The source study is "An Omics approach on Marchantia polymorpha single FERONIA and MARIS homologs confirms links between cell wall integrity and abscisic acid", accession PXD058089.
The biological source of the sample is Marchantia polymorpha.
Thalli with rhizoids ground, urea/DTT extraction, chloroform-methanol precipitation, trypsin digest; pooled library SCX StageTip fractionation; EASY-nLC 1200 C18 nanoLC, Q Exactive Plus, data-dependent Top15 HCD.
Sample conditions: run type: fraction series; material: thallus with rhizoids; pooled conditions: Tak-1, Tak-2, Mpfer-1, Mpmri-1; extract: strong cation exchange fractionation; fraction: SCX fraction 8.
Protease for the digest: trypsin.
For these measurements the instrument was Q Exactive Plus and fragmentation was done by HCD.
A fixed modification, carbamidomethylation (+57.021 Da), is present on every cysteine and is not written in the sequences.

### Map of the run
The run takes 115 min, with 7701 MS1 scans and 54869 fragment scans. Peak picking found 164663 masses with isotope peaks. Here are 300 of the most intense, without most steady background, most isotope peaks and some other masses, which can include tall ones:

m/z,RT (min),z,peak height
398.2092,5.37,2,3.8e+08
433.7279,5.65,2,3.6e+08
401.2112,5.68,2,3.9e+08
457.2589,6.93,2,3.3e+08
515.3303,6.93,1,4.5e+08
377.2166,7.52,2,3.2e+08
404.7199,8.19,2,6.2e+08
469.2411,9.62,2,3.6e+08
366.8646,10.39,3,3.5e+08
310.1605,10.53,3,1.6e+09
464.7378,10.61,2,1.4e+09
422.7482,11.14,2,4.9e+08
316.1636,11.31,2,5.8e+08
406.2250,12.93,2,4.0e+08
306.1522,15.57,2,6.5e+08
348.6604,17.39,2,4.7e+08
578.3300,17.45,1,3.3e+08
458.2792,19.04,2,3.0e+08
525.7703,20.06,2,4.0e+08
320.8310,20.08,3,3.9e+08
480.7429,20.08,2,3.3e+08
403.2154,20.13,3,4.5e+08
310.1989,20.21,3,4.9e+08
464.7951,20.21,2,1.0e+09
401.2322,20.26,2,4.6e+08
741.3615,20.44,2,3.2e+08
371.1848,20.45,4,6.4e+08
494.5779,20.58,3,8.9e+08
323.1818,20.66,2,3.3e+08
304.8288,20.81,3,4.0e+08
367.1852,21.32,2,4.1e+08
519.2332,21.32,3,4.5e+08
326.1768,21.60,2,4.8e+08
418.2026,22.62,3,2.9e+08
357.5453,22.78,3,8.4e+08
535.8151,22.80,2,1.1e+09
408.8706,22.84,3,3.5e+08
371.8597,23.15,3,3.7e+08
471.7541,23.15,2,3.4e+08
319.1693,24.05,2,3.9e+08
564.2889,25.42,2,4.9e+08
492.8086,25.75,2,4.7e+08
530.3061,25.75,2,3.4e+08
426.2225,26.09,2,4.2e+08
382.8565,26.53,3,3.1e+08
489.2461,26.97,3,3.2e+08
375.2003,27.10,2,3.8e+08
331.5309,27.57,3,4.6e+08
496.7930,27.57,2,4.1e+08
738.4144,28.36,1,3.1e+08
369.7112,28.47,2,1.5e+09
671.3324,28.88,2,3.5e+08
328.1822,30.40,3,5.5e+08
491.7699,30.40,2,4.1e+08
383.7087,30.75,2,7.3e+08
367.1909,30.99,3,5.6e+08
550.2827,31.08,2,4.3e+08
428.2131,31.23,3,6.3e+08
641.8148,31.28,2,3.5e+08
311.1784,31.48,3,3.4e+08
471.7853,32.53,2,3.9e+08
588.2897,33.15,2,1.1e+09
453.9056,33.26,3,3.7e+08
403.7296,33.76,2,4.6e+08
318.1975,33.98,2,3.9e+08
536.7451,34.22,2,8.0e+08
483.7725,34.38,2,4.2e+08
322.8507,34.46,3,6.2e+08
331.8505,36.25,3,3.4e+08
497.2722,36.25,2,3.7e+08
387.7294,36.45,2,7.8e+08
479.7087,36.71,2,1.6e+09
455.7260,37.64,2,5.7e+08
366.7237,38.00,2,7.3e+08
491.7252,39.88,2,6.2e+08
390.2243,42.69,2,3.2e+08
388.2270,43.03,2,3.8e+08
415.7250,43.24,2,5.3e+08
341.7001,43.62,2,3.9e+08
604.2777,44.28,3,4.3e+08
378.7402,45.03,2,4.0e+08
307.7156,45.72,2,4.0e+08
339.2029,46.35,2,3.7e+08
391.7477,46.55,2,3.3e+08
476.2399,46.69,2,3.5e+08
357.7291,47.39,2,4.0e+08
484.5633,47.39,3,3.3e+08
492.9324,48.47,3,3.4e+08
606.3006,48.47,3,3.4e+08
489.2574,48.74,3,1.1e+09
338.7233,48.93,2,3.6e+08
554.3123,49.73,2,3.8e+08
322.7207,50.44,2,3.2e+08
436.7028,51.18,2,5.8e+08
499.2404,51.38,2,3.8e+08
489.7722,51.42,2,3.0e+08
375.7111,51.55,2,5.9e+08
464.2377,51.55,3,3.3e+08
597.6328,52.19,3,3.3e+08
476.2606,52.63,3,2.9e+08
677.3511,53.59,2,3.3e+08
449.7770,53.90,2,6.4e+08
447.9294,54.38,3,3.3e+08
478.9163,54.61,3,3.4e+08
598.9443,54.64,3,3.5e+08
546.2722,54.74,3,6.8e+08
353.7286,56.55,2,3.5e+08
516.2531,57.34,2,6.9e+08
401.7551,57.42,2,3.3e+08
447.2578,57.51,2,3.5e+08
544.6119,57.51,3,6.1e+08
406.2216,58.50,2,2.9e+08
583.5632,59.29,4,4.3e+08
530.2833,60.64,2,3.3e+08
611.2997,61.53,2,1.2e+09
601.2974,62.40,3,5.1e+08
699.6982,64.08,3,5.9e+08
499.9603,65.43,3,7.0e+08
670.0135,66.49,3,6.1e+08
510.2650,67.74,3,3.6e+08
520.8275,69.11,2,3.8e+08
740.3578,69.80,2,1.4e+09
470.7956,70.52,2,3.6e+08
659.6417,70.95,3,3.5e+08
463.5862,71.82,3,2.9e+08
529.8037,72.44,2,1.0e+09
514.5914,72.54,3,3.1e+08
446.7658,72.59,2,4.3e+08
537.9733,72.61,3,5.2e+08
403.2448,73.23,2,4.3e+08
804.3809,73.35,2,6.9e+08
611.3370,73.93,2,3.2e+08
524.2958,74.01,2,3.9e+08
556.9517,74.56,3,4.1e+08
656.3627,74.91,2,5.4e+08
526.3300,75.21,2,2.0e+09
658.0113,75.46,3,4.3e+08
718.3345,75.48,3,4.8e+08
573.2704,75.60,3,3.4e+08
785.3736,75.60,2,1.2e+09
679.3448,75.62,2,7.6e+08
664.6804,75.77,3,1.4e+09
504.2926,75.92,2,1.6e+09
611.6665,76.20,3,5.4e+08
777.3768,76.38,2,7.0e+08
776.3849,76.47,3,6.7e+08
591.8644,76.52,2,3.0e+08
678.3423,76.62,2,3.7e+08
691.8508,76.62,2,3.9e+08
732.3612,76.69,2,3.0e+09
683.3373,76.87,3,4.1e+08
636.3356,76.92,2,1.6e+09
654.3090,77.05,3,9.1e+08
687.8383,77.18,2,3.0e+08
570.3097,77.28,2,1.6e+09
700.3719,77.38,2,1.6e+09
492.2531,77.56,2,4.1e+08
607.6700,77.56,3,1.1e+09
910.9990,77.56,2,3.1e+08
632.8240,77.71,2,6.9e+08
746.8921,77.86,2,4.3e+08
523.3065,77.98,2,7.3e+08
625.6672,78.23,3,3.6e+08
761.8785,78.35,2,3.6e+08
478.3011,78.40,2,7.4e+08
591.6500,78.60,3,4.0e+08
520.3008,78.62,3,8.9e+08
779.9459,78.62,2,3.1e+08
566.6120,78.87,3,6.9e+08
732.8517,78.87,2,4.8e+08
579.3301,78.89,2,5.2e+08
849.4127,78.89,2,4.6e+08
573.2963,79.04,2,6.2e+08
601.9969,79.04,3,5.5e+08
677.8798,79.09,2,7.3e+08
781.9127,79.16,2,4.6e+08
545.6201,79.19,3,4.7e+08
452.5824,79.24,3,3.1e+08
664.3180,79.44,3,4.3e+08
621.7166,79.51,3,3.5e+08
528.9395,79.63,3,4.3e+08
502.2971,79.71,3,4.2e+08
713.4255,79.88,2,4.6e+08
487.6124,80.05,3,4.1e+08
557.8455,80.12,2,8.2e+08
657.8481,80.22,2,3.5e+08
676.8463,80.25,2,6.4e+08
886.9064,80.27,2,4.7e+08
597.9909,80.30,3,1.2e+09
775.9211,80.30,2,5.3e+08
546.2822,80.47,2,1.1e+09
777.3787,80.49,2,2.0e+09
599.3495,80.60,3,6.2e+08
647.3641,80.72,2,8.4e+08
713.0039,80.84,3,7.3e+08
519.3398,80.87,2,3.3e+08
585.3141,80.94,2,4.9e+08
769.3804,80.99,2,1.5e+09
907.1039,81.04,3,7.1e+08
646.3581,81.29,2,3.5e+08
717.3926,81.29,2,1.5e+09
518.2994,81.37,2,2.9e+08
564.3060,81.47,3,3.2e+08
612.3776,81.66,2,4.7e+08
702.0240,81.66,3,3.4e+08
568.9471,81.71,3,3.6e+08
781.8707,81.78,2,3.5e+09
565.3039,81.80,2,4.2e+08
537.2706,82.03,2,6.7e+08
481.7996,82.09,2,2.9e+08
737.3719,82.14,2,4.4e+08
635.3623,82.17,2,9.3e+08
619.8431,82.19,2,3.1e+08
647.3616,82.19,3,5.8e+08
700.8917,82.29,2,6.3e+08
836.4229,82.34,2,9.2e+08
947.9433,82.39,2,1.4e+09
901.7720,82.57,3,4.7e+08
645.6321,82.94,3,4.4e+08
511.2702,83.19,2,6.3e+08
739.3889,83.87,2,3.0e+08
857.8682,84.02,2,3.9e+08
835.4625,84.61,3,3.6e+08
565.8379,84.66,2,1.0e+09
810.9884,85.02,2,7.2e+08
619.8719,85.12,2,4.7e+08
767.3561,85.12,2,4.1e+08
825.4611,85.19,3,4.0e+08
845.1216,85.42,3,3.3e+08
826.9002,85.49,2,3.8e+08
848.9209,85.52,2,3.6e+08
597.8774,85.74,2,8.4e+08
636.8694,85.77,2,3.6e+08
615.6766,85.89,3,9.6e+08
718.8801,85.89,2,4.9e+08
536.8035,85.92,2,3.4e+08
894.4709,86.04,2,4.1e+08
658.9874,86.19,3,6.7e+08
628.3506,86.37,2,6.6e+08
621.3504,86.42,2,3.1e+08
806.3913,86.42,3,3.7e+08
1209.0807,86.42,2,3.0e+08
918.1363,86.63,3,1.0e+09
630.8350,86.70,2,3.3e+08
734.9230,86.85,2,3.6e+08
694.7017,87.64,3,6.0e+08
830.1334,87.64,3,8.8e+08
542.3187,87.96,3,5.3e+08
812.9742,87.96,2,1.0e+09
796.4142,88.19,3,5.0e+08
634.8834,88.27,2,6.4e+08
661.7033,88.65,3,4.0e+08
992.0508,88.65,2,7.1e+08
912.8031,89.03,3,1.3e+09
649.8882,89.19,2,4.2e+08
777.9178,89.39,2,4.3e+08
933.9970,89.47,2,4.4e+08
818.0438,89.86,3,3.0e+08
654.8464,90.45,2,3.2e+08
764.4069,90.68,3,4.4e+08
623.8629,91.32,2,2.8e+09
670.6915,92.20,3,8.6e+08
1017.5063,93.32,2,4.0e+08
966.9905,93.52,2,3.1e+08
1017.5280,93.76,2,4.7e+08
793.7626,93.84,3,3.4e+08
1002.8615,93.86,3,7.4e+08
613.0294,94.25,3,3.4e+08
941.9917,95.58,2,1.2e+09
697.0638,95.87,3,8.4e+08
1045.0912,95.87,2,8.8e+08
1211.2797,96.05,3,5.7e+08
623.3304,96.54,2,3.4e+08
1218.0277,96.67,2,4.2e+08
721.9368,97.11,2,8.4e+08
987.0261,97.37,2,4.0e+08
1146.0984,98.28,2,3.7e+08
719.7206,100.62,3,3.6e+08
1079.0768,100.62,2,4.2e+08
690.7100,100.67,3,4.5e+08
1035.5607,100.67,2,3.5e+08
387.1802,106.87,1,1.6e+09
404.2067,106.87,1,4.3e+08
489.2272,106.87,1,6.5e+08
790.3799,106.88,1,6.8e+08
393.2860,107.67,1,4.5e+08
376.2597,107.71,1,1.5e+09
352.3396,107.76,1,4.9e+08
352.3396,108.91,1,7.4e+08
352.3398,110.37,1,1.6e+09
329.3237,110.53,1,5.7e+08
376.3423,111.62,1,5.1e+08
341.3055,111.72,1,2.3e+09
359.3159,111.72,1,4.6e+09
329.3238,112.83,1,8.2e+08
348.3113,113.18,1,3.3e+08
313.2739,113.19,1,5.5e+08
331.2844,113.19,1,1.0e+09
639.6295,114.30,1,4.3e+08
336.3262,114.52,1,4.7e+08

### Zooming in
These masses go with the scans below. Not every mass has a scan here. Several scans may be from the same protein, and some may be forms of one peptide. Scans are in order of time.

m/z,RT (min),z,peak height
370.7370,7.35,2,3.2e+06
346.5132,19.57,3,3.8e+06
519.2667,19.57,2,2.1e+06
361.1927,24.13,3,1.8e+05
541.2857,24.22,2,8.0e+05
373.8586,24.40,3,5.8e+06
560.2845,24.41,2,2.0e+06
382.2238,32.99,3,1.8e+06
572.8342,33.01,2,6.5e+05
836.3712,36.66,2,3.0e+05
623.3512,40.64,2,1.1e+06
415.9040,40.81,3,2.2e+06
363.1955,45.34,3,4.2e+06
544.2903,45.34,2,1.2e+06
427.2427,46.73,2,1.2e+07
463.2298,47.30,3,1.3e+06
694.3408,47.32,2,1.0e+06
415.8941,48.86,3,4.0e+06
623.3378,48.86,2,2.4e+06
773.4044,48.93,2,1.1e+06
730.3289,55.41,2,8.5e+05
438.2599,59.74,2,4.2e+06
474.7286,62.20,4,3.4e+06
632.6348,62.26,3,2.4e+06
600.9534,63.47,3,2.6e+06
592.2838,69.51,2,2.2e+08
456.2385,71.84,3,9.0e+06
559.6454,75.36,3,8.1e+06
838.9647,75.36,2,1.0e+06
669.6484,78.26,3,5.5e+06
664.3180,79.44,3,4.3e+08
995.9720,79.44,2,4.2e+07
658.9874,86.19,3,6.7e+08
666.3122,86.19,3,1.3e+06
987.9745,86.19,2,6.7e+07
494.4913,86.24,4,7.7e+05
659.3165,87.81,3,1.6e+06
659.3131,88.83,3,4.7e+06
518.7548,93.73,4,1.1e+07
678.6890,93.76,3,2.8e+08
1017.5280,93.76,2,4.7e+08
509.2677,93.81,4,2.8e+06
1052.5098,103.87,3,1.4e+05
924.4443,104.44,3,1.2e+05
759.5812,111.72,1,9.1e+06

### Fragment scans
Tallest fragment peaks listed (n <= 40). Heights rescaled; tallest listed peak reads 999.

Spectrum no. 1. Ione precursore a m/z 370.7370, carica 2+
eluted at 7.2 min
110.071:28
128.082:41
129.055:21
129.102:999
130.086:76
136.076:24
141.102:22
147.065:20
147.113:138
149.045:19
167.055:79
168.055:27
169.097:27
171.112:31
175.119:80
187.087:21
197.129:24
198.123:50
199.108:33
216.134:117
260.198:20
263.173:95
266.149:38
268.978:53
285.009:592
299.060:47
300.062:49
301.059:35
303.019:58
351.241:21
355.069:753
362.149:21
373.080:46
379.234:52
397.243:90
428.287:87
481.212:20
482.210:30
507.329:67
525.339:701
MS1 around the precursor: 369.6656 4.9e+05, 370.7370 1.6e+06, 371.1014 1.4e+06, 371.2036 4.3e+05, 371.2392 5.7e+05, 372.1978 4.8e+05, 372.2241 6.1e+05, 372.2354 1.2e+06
Ranked matches: unassigned

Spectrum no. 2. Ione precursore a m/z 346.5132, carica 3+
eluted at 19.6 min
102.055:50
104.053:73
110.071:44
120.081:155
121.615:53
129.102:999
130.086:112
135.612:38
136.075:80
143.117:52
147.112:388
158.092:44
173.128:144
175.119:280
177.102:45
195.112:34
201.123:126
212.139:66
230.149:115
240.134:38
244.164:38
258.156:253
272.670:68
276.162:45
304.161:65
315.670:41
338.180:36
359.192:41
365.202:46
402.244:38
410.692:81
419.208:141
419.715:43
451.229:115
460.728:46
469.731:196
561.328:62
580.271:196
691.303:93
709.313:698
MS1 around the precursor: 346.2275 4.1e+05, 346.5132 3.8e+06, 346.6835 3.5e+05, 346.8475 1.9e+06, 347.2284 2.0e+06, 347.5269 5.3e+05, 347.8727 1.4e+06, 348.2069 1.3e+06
Ranked matches:
1) VTKEEFER	firm
Source protein: ZZ-type domain-containing protein (AXG93_4368s2420, A0A176VZR7)
Peak annotations: Imm-E 102.055; Imm-F 120.081; y(1)-NH3 158.092; a(2) 173.128; y(1) 175.119; b(2) 201.123; internal-TK-H2O 212.139; internal-TK 230.149; y(2) 304.161; internal-TKE 359.192; y(6)-NH3 2+ 410.692; y(6) 2+ 419.208; y(3) 451.229; y(7)-H2O 2+ 460.728; y(7) 2+ 469.731; y(4) 580.271; y(5)-H2O 691.303; y(5) 709.313

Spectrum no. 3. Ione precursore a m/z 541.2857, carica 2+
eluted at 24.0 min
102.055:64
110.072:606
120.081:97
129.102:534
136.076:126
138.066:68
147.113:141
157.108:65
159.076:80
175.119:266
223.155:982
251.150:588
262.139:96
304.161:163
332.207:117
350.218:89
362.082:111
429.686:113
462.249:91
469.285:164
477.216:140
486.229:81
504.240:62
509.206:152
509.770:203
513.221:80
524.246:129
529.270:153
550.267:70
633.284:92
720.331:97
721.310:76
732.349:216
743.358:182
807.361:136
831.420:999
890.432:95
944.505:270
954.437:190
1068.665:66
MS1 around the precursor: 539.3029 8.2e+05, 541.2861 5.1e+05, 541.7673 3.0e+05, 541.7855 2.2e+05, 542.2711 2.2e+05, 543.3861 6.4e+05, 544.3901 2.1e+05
Ranked matches:
1) HIVVEAEER	firm
Source protein: Exostosin GT47 domain-containing protein (AXG93_4542s1150, A0A176W0J9)
Peak annotations: Imm-E 102.055; Imm-H 110.072; y(1)-H2O 157.108; y(1) 175.119; a(2) 223.155; b(2) 251.150; y(2) 304.161; b(3)-H2O 332.207; b(3) 350.218; y(4)-H2O 486.229; y(4) 504.240; y(5) 633.284; y(6) 732.349; y(7) 831.420; y(8) 944.505

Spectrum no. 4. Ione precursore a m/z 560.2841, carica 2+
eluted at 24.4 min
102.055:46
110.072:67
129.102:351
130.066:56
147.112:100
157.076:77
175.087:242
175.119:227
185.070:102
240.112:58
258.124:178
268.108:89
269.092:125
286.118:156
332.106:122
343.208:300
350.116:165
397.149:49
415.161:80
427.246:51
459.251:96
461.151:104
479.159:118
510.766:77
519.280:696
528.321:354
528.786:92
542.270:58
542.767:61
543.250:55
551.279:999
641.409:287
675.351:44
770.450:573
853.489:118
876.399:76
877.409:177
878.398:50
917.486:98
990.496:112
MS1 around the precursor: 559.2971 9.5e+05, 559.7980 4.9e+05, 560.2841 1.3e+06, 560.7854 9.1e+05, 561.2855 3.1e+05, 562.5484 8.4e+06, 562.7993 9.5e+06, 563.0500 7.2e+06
Ranked matches:
1) W(ox)M(ox)EIGKPAR	good
Source protein: carbonic anhydrase (AXG93_2018s1610, A0A176WDK8)
Peak annotations: Imm-E 102.055; a(1) 175.087; y(1) 175.119; b(2)-CH4SO 286.118; b(2)-H2O 332.106; y(3) 343.208; b(2) 350.116; b(3)-CH4SO 415.161; y(8)-CH4SO 2+ 427.246; y(8) 2+ 459.251; b(3)-H2O 461.151; b(3) 479.159; y(5) 528.321; prec-H2O 2+ 551.279; y(6) 641.409; y(7) 770.450; y(8)-CH4SO 853.489; y(8) 917.486

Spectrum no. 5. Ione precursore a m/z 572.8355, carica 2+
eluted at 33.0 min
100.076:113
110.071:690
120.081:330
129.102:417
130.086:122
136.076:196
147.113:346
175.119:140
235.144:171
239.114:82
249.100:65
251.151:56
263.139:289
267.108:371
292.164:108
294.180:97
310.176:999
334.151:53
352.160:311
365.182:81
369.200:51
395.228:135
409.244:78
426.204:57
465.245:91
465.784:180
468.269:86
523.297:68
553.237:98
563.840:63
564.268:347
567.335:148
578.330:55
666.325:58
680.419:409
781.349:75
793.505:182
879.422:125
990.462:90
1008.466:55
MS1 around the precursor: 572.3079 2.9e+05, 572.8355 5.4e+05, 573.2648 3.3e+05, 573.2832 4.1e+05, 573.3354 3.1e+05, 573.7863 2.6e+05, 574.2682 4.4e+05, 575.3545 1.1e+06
Ranked matches:
1) VDHILVVGHR	firm
Source protein: carbonic anhydrase (AXG93_2018s1610, A0A176WDK8)
Peak annotations: Imm-H 110.071; y(1) 175.119; b(3)-H2O 334.151; b(3) 352.160; y(3) 369.200; b(4) 465.245; y(8) 2+ 465.784; y(4) 468.269; y(9) 2+ 523.297; y(5) 567.335; b(5) 578.330; y(6) 680.419; y(7) 793.505

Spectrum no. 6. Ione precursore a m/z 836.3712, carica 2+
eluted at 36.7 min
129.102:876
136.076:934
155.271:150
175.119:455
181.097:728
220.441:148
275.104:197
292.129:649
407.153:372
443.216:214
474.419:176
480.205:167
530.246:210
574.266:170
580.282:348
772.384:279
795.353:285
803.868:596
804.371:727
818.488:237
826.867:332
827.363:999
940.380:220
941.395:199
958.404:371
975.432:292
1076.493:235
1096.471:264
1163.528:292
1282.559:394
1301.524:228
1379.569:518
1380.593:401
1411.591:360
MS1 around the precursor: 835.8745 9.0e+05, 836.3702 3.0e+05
Ranked matches:
1) YQDTSTGQM(ox)LSHMR with an M+1 precursor	good
Peak annotations: Imm-Y 136.076; y(1) 175.119; b(2)-NH3 275.104; b(2) 292.129; b(3) 407.153; y(3) 443.216; y(4) 530.246; prec-CH4SO 2+ 803.868; prec-CH4SO 2+ M+1 804.371; prec-H2O 2+ 826.867; prec-NH3 2+ 827.363; y(8)-NH3 958.404; y(8) 975.432; y(9) 1076.493; y(10) 1163.528

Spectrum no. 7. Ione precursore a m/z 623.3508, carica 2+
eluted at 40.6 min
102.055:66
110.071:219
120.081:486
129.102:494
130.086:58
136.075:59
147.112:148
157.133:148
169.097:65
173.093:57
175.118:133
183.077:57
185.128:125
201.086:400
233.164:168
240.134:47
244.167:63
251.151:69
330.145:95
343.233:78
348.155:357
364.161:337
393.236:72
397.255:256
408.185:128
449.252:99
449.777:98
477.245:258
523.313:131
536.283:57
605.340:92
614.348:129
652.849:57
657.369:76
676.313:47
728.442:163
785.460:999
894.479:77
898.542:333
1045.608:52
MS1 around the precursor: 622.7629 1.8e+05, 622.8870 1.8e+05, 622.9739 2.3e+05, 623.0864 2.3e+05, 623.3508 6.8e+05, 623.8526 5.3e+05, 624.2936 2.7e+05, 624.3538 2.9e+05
Ranked matches:
1) EAFIGGATRPVK	firm
Source protein: U3 small nucleolar RNA-associated protein 18 homolog (AXG93_167s1380, A0A176WNC4)
Peak annotations: a(1) 102.055; Imm-F 120.081; y(1)-H2O 129.102; y(1)-NH3 130.086; y(1) 147.112; a(2) 173.093; b(2)-H2O 183.077; b(2) 201.086; b(3)-H2O 330.145; y(3) 343.233; b(3) 348.155; y(8) 2+ 393.236; y(9) 2+ 449.777; y(10) 2+ 523.313; prec-H2O 2+ 614.348; y(7) 728.442; y(8) 785.460; y(9) 898.542; y(10) 1045.608

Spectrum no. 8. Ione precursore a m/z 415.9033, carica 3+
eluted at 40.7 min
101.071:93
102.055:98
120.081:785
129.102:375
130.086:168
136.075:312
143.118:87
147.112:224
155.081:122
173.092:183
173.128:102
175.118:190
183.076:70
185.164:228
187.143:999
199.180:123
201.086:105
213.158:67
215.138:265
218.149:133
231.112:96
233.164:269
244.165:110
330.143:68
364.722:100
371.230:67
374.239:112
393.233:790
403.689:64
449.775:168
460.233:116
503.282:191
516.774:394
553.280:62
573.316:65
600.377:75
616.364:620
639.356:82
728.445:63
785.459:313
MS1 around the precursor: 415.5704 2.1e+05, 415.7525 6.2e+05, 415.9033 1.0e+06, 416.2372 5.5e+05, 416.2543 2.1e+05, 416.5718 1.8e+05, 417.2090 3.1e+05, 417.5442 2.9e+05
Same neutral mass as scan 7, at another charge and at about the same time. Shared peaks include that scan's b(2), y(1), y(7), y(8), y(8) 2+ and y(9) 2+.
Ranked matches:
1) EAFIGGATRPVK	firm
Source protein: U3 small nucleolar RNA-associated protein 18 homolog (AXG93_167s1380, A0A176WNC4)
Peak annotations: a(1) 102.055; Imm-F 120.081; y(1)-H2O 129.102; y(1)-NH3 130.086; y(1) 147.112; a(2) 173.092; b(2)-H2O 183.076; b(2) 201.086; b(3)-H2O 330.143; y(7) 2+ 364.722; y(8) 2+ 393.233; y(9) 2+ 449.775; y(5) 600.377; y(7) 728.445; y(8) 785.459

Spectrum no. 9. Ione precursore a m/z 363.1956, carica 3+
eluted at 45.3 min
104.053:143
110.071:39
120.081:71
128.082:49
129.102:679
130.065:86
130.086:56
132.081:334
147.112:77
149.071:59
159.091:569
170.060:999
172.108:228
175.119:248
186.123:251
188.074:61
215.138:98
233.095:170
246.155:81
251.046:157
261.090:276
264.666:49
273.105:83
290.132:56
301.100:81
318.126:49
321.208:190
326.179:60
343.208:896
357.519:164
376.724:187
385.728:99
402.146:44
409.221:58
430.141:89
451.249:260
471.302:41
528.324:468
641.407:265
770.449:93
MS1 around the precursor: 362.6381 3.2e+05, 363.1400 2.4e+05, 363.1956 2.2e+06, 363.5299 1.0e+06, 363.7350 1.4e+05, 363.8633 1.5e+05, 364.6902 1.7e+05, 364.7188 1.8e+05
Against scan 4, this peptide measures about 31.99 Da lighter. Recurring here: that scan's y(1), y(3), y(5), y(6) and y(7). Shifted by that mass: that scan's b(2) to 318.126.
Ranked matches:
1) WMEIGKPAR	firm
Source protein: carbonic anhydrase (AXG93_2018s1610, A0A176WDK8)
Peak annotations: Imm-M 104.053; Imm-W 159.091; y(3) 2+ 172.108; y(1) 175.119; internal-GK 186.123; internal-ME-CO 233.095; y(2) 246.155; internal-ME 261.090; y(5) 2+ 264.666; a(2) 290.132; b(2) 318.126; y(6) 2+ 321.208; y(3)-NH3 326.179; y(3) 343.208; prec-NH3 3+ 357.519; y(7)-H2O 2+ 376.724; y(7) 2+ 385.728; y(8) 2+ 451.249; y(4) 471.302; y(5) 528.324; y(6) 641.407; y(7) 770.449

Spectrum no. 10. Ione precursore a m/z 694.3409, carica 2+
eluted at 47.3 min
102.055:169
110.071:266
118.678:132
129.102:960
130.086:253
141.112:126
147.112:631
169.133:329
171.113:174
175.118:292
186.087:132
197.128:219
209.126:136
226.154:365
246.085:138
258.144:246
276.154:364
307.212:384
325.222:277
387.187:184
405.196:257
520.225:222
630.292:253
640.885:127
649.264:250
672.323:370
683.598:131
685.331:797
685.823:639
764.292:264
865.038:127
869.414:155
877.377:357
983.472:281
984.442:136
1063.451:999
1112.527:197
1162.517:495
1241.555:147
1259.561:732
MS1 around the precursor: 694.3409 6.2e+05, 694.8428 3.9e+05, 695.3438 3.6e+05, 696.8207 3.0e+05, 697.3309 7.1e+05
Ranked matches:
1) KPVWLDEDEEK	firm
Source protein: U3 small nucleolar RNA-associated protein 18 homolog (AXG93_167s1380, A0A176WNC4)
Peak annotations: Imm-E 102.055; y(1)-H2O 129.102; y(1)-NH3 130.086; y(1) 147.112; internal-PV-CO 169.133; internal-PV 197.128; b(2)-NH3 209.126; b(2) 226.154; y(2)-H2O 258.144; y(2) 276.154; b(3)-H2O 307.212; b(3) 325.222; y(3)-H2O 387.187; y(3) 405.196; y(4) 520.225; y(10) 2+ 630.292; y(5) 649.264; prec-H2O 2+ 685.331; prec-NH3 2+ 685.823; y(6) 764.292; y(7) 877.377; b(8) 983.472; y(8) 1063.451; b(9) 1112.527; y(9) 1162.517; b(10) 1241.555; y(10) 1259.561

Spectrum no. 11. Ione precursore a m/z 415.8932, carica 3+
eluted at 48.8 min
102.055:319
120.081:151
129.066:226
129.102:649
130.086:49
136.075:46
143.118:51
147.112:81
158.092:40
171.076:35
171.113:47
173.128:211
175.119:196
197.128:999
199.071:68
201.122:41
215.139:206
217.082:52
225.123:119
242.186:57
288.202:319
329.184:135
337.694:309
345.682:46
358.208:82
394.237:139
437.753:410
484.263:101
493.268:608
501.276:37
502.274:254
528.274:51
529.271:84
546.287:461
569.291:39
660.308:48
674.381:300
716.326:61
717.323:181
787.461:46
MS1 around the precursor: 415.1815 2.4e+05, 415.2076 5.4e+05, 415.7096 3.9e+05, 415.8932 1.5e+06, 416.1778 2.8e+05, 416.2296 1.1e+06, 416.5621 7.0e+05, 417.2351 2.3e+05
Ranked matches:
1) EIESLKEELR	firm
Source protein: ZZ-type domain-containing protein (AXG93_4368s2420, A0A176VZR7)
Peak annotations: a(1) 102.055; y(1)-NH3 158.092; internal-SL-CO 173.128; y(1) 175.119; internal-ES-H2O 199.071; internal-SL 201.122; a(2) 215.139; internal-ES 217.082; b(2)-H2O 225.123; internal-LK 242.186; y(2) 288.202; y(5)-NH3 2+ 329.184; y(5) 2+ 337.694; y(6) 2+ 394.237; y(7) 2+ 437.753; y(8)-H2O 2+ 493.268; y(8) 2+ 502.274; y(4)-H2O 528.274; y(4) 546.287; y(5) 674.381; y(6) 787.461

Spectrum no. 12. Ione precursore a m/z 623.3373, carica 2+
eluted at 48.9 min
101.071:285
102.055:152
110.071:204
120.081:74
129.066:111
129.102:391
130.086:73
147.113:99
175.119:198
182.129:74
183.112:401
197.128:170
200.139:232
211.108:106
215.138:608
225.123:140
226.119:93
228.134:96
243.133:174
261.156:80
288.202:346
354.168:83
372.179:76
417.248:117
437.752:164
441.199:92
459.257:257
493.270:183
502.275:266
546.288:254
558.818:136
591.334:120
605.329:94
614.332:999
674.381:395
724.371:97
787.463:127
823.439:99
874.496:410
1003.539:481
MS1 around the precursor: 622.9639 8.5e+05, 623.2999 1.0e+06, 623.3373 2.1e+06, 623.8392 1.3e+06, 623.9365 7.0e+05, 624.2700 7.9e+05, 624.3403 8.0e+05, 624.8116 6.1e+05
Same neutral mass as scan 11, in a different charge state and at about the same time. The peaks in common include that scan's y(1), y(2), y(4), y(5), y(6), y(7) 2+ and y(8) 2+.
Ranked matches:
1) EIESLKEELR	firm
Source protein: ZZ-type domain-containing protein (AXG93_4368s2420, A0A176VZR7)
Peak annotations: a(1) 102.055; y(1) 175.119; a(2) 215.138; b(2)-H2O 225.123; b(2) 243.133; y(2) 288.202; b(3)-H2O 354.168; b(3) 372.179; y(3) 417.248; y(7) 2+ 437.752; b(4)-H2O 441.199; y(8)-H2O 2+ 493.270; y(8) 2+ 502.275; y(4) 546.288; y(9) 2+ 558.818; prec-H2O 2+ 614.332; y(5) 674.381; y(6) 787.463; y(7) 874.496; y(8) 1003.539

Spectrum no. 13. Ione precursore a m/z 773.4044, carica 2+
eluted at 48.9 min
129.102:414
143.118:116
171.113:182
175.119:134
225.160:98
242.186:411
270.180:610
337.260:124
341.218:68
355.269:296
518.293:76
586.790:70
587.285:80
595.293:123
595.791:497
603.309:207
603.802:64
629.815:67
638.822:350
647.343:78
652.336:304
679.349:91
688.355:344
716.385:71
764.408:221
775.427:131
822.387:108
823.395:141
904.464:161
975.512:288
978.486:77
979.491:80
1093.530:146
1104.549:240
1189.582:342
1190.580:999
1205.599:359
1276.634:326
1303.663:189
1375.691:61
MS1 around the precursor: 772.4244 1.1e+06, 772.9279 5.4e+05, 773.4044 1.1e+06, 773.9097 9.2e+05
Ranked matches:
1) GLVATEAEKEETLR	good
Source protein: ZZ-type domain-containing protein (AXG93_4368s2420, A0A176VZR7)
Peak annotations: a(2) 143.118; b(2) 171.113; y(1) 175.119; a(3) 242.186; b(3) 270.180; b(4) 341.218; y(4) 518.293; y(10) 2+ 603.309; b(12) 2+ 629.815; y(11) 2+ 638.822; y(5) 647.343; y(12)-H2O 2+ 679.349; y(12) 2+ 688.355; prec-H2O 2+ 764.408; y(6) 775.427; y(7) 904.464; y(8) 975.512; y(9) 1104.549; y(10) 1205.599; y(11) 1276.634; y(12) 1375.691

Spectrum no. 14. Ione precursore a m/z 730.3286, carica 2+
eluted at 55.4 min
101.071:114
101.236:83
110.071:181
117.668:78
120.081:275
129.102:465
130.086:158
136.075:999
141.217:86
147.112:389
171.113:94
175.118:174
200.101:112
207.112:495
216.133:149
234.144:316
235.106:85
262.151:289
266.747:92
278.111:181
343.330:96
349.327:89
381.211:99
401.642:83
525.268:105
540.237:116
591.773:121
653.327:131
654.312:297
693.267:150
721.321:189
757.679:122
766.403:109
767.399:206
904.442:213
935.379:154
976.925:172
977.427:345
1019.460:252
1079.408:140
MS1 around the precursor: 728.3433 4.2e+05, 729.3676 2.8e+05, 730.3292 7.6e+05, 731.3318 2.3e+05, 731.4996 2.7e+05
Ranked matches:
1) GGYYDHIEGSFSK	firm
Source protein: carbonic anhydrase (AXG93_2018s1610, A0A176WDK8)
Peak annotations: Imm-H 110.071; Imm-F 120.081; y(1)-H2O 129.102; y(1)-NH3 130.086; Imm-Y 136.075; y(1) 147.112; internal-SF-CO 207.112; y(2)-H2O 216.133; y(2) 234.144; internal-SF 235.106; b(3) 278.111; y(3) 381.211; y(5) 525.268; y(10) 2+ 591.773; y(6) 654.312; b(6) 693.267; prec-H2O 2+ 721.321; y(7) 767.399; y(8) 904.442; b(8) 935.379; y(9) 1019.460

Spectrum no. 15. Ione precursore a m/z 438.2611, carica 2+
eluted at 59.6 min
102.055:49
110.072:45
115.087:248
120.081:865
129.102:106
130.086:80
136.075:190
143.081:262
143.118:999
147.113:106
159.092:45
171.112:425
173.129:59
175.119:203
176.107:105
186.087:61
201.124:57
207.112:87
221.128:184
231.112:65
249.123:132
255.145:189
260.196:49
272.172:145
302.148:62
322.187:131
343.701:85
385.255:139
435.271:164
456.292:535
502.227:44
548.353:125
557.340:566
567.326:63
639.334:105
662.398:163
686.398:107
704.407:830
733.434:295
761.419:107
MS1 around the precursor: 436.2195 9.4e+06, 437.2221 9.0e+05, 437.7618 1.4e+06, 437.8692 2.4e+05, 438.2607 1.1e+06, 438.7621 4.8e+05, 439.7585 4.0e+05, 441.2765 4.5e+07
Ranked matches:
1) AAANLIFR	good
Source protein: Amidohydrolase-related domain-containing protein (Mp_4g10160, A0AAF6B8C5)
Peak annotations: a(2) 115.087; Imm-F 120.081; b(2) 143.081; y(1) 175.119; y(2) 322.187; y(3) 435.271; y(4) 548.353; y(5) 662.398; y(6) 733.434
Likely co-fragmented peptide: AVFTALPR (2+, m/z 437.76): b(2) 171.112; y(2) 272.172; y(3) 385.255; y(4) 456.292; y(5) 557.340; y(6) 704.407

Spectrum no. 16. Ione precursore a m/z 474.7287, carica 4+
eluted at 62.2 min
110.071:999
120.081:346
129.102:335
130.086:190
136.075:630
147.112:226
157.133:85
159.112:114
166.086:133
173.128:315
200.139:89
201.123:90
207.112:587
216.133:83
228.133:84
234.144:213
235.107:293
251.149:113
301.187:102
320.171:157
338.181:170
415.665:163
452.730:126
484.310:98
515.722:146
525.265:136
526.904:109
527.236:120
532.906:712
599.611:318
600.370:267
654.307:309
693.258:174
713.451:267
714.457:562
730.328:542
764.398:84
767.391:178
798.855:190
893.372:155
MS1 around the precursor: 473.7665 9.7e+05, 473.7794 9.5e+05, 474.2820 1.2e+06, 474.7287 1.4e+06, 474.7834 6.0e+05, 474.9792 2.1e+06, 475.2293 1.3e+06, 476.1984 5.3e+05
Compared with scan 14, the neutral mass is about 436.24 Da heavier. Shared peaks include that scan's y(1), y(2), y(5), y(6) and y(7).
Ranked matches:
1) VSLHGGYYDHIEGSFSK	firm
Source protein: carbonic anhydrase (AXG93_2018s1610, A0A176WDK8)
Peak annotations: Imm-H 110.071; Imm-F 120.081; y(1)-H2O 129.102; y(1)-NH3 130.086; Imm-Y 136.075; y(1) 147.112; a(2) 159.112; internal-SL-CO 173.128; internal-SL 201.123; internal-SF-CO 207.112; y(2)-H2O 216.133; y(2) 234.144; internal-SF 235.107; internal-LH 251.149; internal-SLH-H2O 320.171; internal-SLH 338.181; y(8) 2+ 452.730; y(5) 525.265; y(14) 3+ 532.906; y(16) 3+ 599.611; y(6) 654.307; y(13) 2+ 730.328; y(7) 767.391; y(14) 2+ 798.855

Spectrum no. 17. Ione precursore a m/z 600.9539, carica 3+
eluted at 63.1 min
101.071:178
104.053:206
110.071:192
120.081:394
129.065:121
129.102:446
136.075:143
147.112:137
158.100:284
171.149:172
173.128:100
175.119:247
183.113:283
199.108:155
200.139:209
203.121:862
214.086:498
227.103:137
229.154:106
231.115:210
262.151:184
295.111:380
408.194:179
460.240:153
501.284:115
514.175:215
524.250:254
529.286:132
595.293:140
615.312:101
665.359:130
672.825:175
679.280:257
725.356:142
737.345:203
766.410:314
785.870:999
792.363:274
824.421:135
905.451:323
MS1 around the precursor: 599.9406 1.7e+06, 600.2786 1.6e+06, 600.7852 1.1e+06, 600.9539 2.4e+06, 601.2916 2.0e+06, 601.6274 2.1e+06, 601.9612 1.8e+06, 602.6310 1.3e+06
Ranked matches:
1) MVPEDGDYKTTFIER	firm
Source protein: carbonic anhydrase (AXG93_2018s1610, A0A176WDK8)
Peak annotations: Imm-M 104.053; Imm-F 120.081; Imm-Y 136.075; y(1) 175.119; internal-PE-CO 199.108; a(2) 203.121; internal-PE 227.103; b(2) 231.115; internal-PEDGD 514.175; y(13) 3+ 524.250; y(8) 2+ 529.286; y(10) 2+ 615.312; y(5) 665.359; y(11) 2+ 672.825; y(12) 2+ 737.345; y(6) 766.410; y(13) 2+ 785.870

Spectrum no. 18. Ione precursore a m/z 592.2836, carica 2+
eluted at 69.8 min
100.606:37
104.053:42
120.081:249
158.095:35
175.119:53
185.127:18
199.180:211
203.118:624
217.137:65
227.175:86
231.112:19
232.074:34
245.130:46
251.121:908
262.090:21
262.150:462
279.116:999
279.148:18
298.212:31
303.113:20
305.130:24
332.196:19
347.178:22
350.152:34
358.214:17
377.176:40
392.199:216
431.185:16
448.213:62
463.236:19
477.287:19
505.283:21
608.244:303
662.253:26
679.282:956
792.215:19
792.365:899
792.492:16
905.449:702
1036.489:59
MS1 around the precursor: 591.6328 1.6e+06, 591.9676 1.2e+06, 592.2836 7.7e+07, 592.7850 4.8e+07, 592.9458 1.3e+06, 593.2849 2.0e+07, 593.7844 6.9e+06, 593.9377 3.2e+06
Ranked matches:
1) FMIIACADSR	firm
Source protein: carbonic anhydrase (AXG93_2018s1610, A0A176WDK8)
Peak annotations: Imm-M 104.053; Imm-F 120.081; y(1) 175.119; internal-IA 185.127; internal-II-CO 199.180; internal-MI-CO 217.137; internal-II 227.175; internal-AC 232.074; internal-MI 245.130; a(2) 251.121; y(2) 262.150; b(2) 279.116; internal-IIA 298.212; internal-ACA 303.113; internal-MII 358.214; y(3) 377.176; b(3) 392.199; y(4)-NH3 431.185; y(4) 448.213; a(4) 477.287; b(4) 505.283; y(5) 608.244; y(6)-NH3 662.253; y(6) 679.282; y(7) 792.365; y(8) 905.449; y(9) 1036.489

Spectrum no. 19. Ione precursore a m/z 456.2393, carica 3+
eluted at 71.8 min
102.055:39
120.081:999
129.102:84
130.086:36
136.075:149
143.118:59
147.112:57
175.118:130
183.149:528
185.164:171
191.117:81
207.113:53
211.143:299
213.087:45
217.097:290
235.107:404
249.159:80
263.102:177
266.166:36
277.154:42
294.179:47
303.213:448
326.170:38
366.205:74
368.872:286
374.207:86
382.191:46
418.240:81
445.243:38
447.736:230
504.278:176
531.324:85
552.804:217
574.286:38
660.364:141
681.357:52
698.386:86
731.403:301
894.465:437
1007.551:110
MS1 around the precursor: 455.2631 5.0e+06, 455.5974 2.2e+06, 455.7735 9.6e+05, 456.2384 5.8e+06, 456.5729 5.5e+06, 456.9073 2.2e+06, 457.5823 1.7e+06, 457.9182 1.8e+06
Ranked matches:
1) FDPLYAELDKR	firm
Source protein: Amidohydrolase-related domain-containing protein (Mp_4g10160, A0AAF6B8C5)
Peak annotations: Imm-E 102.055; Imm-F 120.081; Imm-Y 136.075; y(1) 175.118; internal-PL-CO 183.149; internal-PL 211.143; internal-DP 213.087; a(2) 235.107; internal-LY-CO 249.159; b(2) 263.102; y(4) 2+ 266.166; internal-LY 277.154; y(2) 303.213; internal-DPL 326.170; y(6) 2+ 366.205; y(9) 3+ 368.872; internal-PLY 374.207; y(3) 418.240; internal-PLYA 445.243; y(7) 2+ 447.736; y(8) 2+ 504.278; y(4) 531.324; y(9) 2+ 552.804; internal-PLYAE 574.286; y(5) 660.364; y(6) 731.403; y(7) 894.465; y(8) 1007.551

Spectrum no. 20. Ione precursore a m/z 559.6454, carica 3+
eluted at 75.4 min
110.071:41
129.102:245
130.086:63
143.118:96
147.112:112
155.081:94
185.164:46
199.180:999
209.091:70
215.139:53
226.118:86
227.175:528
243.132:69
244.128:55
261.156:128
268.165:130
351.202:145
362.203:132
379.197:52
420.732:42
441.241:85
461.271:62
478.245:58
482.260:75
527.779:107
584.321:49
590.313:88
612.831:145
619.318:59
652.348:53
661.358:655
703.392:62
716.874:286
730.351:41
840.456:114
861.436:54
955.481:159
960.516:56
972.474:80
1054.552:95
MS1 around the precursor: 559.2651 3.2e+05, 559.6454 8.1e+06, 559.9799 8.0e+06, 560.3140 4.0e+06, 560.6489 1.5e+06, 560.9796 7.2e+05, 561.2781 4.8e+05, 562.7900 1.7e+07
Ranked matches:
1) LLEPGLVDHIEVTNK	firm
Source protein: AAA+ ATPase domain-containing protein (Mp_3g02030, A0AAF6AWH5)
Peak annotations: Imm-H 110.071; y(1)-H2O 129.102; y(1)-NH3 130.086; y(1) 147.112; internal-PG 155.081; a(2) 199.180; internal-LE-CO 215.139; b(2) 227.175; internal-LE 243.132; y(2)-NH3 244.128; y(2) 261.156; internal-PGL 268.165; y(3) 362.203; y(7) 2+ 420.732; y(12) 3+ 441.241; y(4) 461.271; y(8) 2+ 478.245; internal-PGLVD 482.260; y(9) 2+ 527.779; y(10) 2+ 584.321; y(5) 590.313; y(11) 2+ 612.831; internal-PGLVDH 619.318; y(12)-H2O 2+ 652.348; y(12) 2+ 661.358; y(6) 703.392; y(13)-H2O 2+ 716.874; y(7) 840.456; y(8) 955.481; y(9) 1054.552

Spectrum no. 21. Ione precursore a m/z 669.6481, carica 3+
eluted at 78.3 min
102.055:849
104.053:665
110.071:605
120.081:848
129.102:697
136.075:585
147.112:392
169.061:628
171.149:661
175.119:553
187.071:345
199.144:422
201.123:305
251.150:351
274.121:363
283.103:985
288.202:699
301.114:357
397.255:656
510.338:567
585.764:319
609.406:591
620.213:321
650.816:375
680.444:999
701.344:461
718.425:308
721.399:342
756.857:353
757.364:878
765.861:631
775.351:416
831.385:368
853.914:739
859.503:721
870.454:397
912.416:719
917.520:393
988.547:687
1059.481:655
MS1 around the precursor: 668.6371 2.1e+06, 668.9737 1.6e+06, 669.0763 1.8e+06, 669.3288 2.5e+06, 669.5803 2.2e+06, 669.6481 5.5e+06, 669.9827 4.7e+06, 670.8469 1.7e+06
Ranked matches: no peptide assigned

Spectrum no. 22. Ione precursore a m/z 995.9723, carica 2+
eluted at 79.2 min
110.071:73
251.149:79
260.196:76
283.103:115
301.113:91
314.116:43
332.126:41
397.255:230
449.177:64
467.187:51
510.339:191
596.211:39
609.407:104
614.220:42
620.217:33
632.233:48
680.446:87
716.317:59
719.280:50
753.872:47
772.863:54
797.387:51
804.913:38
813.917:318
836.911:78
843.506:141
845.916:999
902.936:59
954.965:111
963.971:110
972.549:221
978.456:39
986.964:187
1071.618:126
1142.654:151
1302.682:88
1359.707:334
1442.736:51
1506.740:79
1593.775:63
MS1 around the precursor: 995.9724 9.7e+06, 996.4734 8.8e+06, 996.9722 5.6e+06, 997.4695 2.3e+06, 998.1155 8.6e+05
Ranked matches:
1) EGNPSM(ox)GCAVEYAVLHLK	firm
Source protein: carbonic anhydrase (AXG93_2018s1610, A0A176WDK8)
Peak annotations: Imm-H 110.071; internal-LH 251.149; y(2) 260.196; b(3)-H2O 283.103; b(3) 301.113; internal-PSM(ox)-H2O 314.116; internal-PSM(ox) 332.126; y(3) 397.255; b(5)-H2O 467.187; y(4) 510.339; y(5) 609.407; b(6)-H2O 614.220; internal-PSM(ox)GCA 620.217; b(6) 632.233; y(6) 680.446; y(13) 2+ 753.872; y(14) 2+ 797.387; y(15)-CH4SO 2+ 813.917; y(15)-H2O 2+ 836.911; y(7) 843.506; y(15) 2+ 845.916; y(16) 2+ 902.936; prec-CH4SO 2+ 963.971; y(8) 972.549; prec-H2O 2+ 986.964; y(9) 1071.618; y(10) 1142.654; y(11) 1302.682; y(12) 1359.707; y(13)-CH4SO 1442.736; y(13) 1506.740; y(14) 1593.775

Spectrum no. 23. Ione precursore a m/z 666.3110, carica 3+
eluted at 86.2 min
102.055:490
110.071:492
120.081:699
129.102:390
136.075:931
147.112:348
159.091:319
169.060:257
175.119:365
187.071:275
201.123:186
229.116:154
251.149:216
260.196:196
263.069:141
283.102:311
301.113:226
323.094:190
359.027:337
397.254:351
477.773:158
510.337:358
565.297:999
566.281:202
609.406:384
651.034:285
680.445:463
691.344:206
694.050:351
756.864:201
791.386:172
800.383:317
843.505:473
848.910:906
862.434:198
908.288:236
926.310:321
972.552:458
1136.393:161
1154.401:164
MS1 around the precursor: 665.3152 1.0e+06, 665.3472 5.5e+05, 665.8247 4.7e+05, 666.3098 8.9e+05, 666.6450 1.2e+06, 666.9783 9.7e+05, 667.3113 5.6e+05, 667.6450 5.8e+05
Ranked matches: no reliable match

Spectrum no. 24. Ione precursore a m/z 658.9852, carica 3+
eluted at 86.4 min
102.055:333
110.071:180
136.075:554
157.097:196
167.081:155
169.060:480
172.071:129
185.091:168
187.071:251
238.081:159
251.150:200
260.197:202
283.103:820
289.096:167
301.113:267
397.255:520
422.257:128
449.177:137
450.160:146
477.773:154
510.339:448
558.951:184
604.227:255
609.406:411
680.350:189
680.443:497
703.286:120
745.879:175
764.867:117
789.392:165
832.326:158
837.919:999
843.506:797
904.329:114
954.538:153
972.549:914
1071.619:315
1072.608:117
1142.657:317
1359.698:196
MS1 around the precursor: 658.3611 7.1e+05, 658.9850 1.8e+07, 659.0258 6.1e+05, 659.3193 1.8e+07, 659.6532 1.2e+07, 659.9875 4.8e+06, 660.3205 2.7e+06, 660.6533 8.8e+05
Relative to scan 22, this peptide measures about 16.00 Da lighter. Shared peaks include scan 22's y(4), y(5), y(6), y(7), y(8), y(9), y(10) and y(12). Moved by the same mass, divided by the ion's charge: that scan's y(13) 2+ to 745.879, y(14) 2+ to 789.392, y(15) 2+ to 837.919.
Ranked matches:
1) EGNPSMGCAVEYAVLHLK	firm
Source protein: carbonic anhydrase (AXG93_2018s1610, A0A176WDK8)
Peak annotations: a(1) 102.055; Imm-H 110.071; Imm-Y 136.075; internal-PS-CO 157.097; internal-PS-H2O 167.081; b(2)-H2O 169.060; internal-GN 172.071; internal-PS 185.091; b(2) 187.071; internal-LH 251.150; y(2) 260.197; b(3)-H2O 283.103; internal-GCA 289.096; b(3) 301.113; y(3) 397.255; y(7) 2+ 422.257; y(8)-H2O 2+ 477.773; y(4) 510.339; y(15) 3+ 558.951; y(5) 609.406; y(12) 2+ 680.350; y(6) 680.443; y(13) 2+ 745.879; y(14) 2+ 789.392; y(15) 2+ 837.919; y(7) 843.506; b(9) 904.329; y(8)-H2O 954.538; y(8) 972.549; y(9) 1071.619; y(10) 1142.657; y(12) 1359.698

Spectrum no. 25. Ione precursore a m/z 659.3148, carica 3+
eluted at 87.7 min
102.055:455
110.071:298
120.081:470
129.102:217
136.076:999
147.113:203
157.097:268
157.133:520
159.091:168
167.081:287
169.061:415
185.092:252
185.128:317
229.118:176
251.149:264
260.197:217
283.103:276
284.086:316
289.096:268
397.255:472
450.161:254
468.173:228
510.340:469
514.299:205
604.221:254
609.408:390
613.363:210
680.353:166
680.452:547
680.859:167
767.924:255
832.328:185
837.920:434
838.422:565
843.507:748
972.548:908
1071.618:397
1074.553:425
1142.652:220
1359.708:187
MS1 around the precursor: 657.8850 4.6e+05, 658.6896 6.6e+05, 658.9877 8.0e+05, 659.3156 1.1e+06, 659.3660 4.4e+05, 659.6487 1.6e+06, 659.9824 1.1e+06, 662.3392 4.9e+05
Against scan 24, this peptide measures about 0.99 Da heavier. Recurring here: scan 24's y(5), y(7), y(8), y(9), y(10), y(12), y(12) 2+ and y(15) 2+.
Ranked matches:
1) EGN(deam)PSMGCAVEYAVLHLK	fair
2) EGNPSMGCAVEYAVLHLK with an M+1 precursor	speculative
A deamidated peptide is hard to tell from a heavier isotope of the unmodified one.
Source protein: carbonic anhydrase (AXG93_2018s1610, A0A176WDK8)
Peak annotations, taking the likeliest candidate: a(1) 102.055; Imm-H 110.071; y(1)-H2O 129.102; Imm-Y 136.076; y(1) 147.113; internal-PS-CO 157.097; internal-PS-H2O 167.081; b(2)-H2O 169.061; internal-PS 185.092; internal-VE 229.118; internal-LH 251.149; y(2) 260.197; b(3)-H2O 284.086; internal-GCA 289.096; y(3) 397.255; b(5)-H2O 468.173; y(4) 510.340; internal-PSMGCA 604.221; y(5) 609.408; y(12) 2+ 680.353; y(12) 2+ M+1 680.859; y(15) 2+ 837.920; y(15) 2+ M+1 838.422; y(7) 843.507; y(8) 972.548; y(9) 1071.618; y(10) 1142.652; y(12) 1359.708

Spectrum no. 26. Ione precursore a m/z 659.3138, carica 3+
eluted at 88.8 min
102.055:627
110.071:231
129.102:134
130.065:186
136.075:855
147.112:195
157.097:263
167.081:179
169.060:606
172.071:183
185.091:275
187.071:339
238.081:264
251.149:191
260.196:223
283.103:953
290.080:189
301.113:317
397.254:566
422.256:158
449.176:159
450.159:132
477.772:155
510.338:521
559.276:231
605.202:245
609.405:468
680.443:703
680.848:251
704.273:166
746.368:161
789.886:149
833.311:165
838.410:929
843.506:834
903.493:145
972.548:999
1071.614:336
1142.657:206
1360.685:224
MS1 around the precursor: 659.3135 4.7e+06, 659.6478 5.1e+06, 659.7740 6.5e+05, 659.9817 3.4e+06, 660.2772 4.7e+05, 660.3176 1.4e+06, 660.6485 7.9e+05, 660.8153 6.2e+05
Ranked matches: none found

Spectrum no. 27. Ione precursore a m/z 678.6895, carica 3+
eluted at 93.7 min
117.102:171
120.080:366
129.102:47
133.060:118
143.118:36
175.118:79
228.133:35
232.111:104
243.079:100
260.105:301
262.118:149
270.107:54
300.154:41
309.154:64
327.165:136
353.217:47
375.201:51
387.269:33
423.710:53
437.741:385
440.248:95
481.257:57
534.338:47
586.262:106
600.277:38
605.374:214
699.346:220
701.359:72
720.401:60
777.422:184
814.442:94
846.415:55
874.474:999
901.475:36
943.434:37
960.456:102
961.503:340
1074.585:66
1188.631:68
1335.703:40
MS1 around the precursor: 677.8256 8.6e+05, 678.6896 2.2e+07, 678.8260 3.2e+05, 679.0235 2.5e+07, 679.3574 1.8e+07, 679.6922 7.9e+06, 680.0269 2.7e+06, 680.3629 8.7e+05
Ranked matches:
1) VCPTQIFNLSPGDAFVIR	firm
Source protein: carbonic anhydrase (AXG93_2018s1610, A0A176WDK8)
Peak annotations: Imm-F 120.080; y(1) 175.118; internal-NL 228.133; a(2) 232.111; b(2) 260.105; internal-FN 262.118; internal-PGD 270.107; internal-PTQ-H2O 309.154; internal-PTQ 327.165; internal-IFN 375.201; y(3) 387.269; y(8) 2+ 437.741; internal-PTQI 440.248; y(9) 2+ 481.257; y(4) 534.338; b(5) 586.262; y(5) 605.374; b(6) 699.346; internal-PTQIFN 701.359; y(6) 720.401; y(7) 777.422; b(7) 846.415; y(8) 874.474; b(8)-NH3 943.434; b(8) 960.456; y(9) 961.503; y(10) 1074.585; y(11) 1188.631; y(12) 1335.703

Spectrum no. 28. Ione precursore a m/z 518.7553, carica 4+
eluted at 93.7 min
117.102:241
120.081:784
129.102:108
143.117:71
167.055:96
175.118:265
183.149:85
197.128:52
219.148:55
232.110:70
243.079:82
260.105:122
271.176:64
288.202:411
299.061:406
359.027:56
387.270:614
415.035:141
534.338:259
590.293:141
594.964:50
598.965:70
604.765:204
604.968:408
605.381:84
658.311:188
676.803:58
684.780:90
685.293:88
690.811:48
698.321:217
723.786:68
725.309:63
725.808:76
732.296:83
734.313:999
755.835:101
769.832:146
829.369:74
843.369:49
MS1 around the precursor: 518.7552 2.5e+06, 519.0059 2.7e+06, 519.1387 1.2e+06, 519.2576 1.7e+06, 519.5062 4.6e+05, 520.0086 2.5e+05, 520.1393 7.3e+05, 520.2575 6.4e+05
Ranked matches:
1) VCPTQIFNLSPGDAFVIR + a calcium ion in place of two protons (+37.947 Da) (site open)	tentative
Source protein: carbonic anhydrase (AXG93_2018s1610, A0A176WDK8), if the peptide is right
Peak annotations: Imm-F 120.081; y(1) 175.118; a(2) 232.110; b(2) 260.105; y(2)-NH3 271.176; y(2) 288.202; y(3) 387.270; y(4) 534.338

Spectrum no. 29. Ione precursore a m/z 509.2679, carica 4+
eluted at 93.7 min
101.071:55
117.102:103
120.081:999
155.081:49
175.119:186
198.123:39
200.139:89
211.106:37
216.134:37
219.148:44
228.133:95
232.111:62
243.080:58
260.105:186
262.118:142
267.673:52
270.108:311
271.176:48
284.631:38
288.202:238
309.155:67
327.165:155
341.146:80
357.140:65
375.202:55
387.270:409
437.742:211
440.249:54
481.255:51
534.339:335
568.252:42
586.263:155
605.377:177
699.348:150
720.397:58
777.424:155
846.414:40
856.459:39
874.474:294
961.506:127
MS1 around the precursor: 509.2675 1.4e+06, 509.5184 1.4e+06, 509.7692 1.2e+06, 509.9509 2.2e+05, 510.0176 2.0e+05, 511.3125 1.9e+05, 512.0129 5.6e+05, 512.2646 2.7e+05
The same neutral mass as scan 27, in a different charge state and at about the same time. Recurring here: that scan's y(4), y(5), y(6), y(7), y(8), y(8) 2+, y(9) and y(9) 2+.
Ranked matches:
1) VCPTQIFNLSPGDAFVIR	firm
Source protein: carbonic anhydrase (AXG93_2018s1610, A0A176WDK8)
Peak annotations: Imm-Q 101.071; Imm-F 120.081; internal-PG 155.081; y(1) 175.119; internal-NL-CO 200.139; internal-NL 228.133; a(2) 232.111; b(2) 260.105; internal-FN 262.118; y(4) 2+ 267.673; internal-PGD 270.108; y(2)-NH3 271.176; y(2) 288.202; internal-PTQ-H2O 309.155; internal-PTQ 327.165; internal-PGDA 341.146; internal-SPGD 357.140; internal-IFN 375.202; y(3) 387.270; y(8) 2+ 437.742; internal-PTQI 440.249; y(9) 2+ 481.255; y(4) 534.339; b(5)-H2O 568.252; b(5) 586.263; y(5) 605.377; b(6) 699.348; y(6) 720.397; y(7) 777.424; b(7) 846.414; y(8)-H2O 856.459; y(8) 874.474; y(9) 961.506

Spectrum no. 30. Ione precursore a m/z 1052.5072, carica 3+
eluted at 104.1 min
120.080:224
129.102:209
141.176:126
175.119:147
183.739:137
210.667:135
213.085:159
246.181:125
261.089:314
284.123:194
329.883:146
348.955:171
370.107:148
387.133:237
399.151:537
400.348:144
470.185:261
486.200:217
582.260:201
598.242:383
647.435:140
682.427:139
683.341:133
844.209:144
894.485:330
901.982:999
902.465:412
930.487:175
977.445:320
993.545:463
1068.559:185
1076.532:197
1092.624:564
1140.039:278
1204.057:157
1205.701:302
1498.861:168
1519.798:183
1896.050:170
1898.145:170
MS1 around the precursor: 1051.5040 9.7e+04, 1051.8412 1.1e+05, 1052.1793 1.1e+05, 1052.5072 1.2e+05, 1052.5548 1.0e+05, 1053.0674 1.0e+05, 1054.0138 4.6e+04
Ranked matches: unidentified

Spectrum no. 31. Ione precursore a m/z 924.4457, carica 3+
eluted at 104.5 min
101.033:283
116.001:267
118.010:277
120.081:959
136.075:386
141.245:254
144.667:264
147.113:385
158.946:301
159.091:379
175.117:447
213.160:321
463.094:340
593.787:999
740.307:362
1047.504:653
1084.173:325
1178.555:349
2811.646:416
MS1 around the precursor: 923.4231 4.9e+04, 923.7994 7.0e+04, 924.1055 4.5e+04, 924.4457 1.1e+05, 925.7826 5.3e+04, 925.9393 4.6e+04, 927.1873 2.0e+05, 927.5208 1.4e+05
Ranked matches: not identified

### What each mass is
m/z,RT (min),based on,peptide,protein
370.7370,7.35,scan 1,unknown,-
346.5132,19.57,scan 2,VTKEEFER,ZZ-type domain-containing protein (A0A176VZR7)
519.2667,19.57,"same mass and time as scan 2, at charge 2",VTKEEFER,ZZ-type domain-containing protein (A0A176VZR7)
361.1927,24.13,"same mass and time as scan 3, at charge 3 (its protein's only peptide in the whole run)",HIVVEAEER,Exostosin GT47 domain-containing protein (A0A176W0J9) (rests on one peptide)
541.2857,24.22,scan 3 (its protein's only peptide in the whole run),HIVVEAEER,Exostosin GT47 domain-containing protein (A0A176W0J9) (rests on one peptide)
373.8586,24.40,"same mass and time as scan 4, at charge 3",W(ox)M(ox)EIGKPAR,carbonic anhydrase (A0A176WDK8)
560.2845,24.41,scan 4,W(ox)M(ox)EIGKPAR,carbonic anhydrase (A0A176WDK8)
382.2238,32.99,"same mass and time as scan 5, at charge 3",VDHILVVGHR,carbonic anhydrase (A0A176WDK8)
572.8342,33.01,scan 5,VDHILVVGHR,carbonic anhydrase (A0A176WDK8)
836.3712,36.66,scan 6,YQDTSTGQM(ox)LSHMR with an M+1 precursor,-
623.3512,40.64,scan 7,EAFIGGATRPVK,U3 small nucleolar RNA-associated protein 18 homolog (A0A176WNC4)
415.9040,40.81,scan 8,EAFIGGATRPVK,U3 small nucleolar RNA-associated protein 18 homolog (A0A176WNC4)
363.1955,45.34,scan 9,WMEIGKPAR,carbonic anhydrase (A0A176WDK8)
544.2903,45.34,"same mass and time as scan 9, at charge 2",WMEIGKPAR,carbonic anhydrase (A0A176WDK8)
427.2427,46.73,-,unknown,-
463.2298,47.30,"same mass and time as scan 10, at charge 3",KPVWLDEDEEK,U3 small nucleolar RNA-associated protein 18 homolog (A0A176WNC4)
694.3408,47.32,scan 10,KPVWLDEDEEK,U3 small nucleolar RNA-associated protein 18 homolog (A0A176WNC4)
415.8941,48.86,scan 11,EIESLKEELR,ZZ-type domain-containing protein (A0A176VZR7)
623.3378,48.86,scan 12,EIESLKEELR,ZZ-type domain-containing protein (A0A176VZR7)
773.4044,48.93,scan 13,GLVATEAEKEETLR,ZZ-type domain-containing protein (A0A176VZR7)
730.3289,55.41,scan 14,GGYYDHIEGSFSK,carbonic anhydrase (A0A176WDK8)
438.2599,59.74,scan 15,AAANLIFR,Amidohydrolase-related domain-containing protein (A0AAF6B8C5)
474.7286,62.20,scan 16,VSLHGGYYDHIEGSFSK,carbonic anhydrase (A0A176WDK8)
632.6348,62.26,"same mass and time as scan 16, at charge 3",VSLHGGYYDHIEGSFSK,carbonic anhydrase (A0A176WDK8)
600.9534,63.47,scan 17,MVPEDGDYKTTFIER,carbonic anhydrase (A0A176WDK8)
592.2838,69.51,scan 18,FMIIACADSR,carbonic anhydrase (A0A176WDK8)
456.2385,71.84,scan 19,FDPLYAELDKR,Amidohydrolase-related domain-containing protein (A0AAF6B8C5)
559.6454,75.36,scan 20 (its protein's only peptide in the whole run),LLEPGLVDHIEVTNK,AAA+ ATPase domain-containing protein (A0AAF6AWH5) (rests on one peptide)
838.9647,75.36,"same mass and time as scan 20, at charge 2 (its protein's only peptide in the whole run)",LLEPGLVDHIEVTNK,AAA+ ATPase domain-containing protein (A0AAF6AWH5) (rests on one peptide)
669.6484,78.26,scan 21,unknown,-
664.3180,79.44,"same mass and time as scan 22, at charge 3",EGNPSM(ox)GCAVEYAVLHLK,carbonic anhydrase (A0A176WDK8)
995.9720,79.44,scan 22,EGNPSM(ox)GCAVEYAVLHLK,carbonic anhydrase (A0A176WDK8)
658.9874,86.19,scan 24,EGNPSMGCAVEYAVLHLK,carbonic anhydrase (A0A176WDK8)
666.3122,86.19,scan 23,unknown,-
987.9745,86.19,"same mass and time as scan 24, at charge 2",EGNPSMGCAVEYAVLHLK,carbonic anhydrase (A0A176WDK8)
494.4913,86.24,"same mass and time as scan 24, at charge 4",EGNPSMGCAVEYAVLHLK,carbonic anhydrase (A0A176WDK8)
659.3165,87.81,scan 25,EGN(deam)PSMGCAVEYAVLHLK (uncertain),carbonic anhydrase (A0A176WDK8)
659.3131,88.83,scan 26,unknown,-
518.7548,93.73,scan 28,VCPTQIFNLSPGDAFVIR with a calcium ion in place of two protons (+37.947 Da); the site is not settled (only a guess),"carbonic anhydrase (A0A176WDK8), if the peptide is right"
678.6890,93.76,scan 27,VCPTQIFNLSPGDAFVIR,carbonic anhydrase (A0A176WDK8)
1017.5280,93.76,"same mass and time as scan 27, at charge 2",VCPTQIFNLSPGDAFVIR,carbonic anhydrase (A0A176WDK8)
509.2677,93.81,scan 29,VCPTQIFNLSPGDAFVIR,carbonic anhydrase (A0A176WDK8)
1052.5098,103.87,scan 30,unknown,-
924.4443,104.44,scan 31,unknown,-
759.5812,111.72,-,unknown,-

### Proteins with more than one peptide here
- Scans 2, 11, 12 and 13: 3 peptides of ZZ-type domain-containing protein (AXG93_4368s2420, A0A176VZR7). These scans cover residues 658-671, 1043-1052 and 1147-1154 of its 1287 residues.
- Scans 4, 5, 9, 14, 16, 17, 18, 22, 24, 25, 27 and 29: 8 peptides of carbonic anhydrase (AXG93_2018s1610, A0A176WDK8). These scans cover residues 85-112, 124-151, 162-185 and 231-247 of its 467 residues. Scan 28 may belong here too.
- Scans 7, 8 and 10: 2 peptides of U3 small nucleolar RNA-associated protein 18 homolog (AXG93_167s1380, A0A176WNC4). These scans cover residues 72-82 and 407-418 of its 506 residues.
- Scans 15 and 19: 2 peptides of Amidohydrolase-related domain-containing protein (Mp_4g10160, A0AAF6B8C5). These scans cover residues 167-177 and 217-224 of its 354 residues.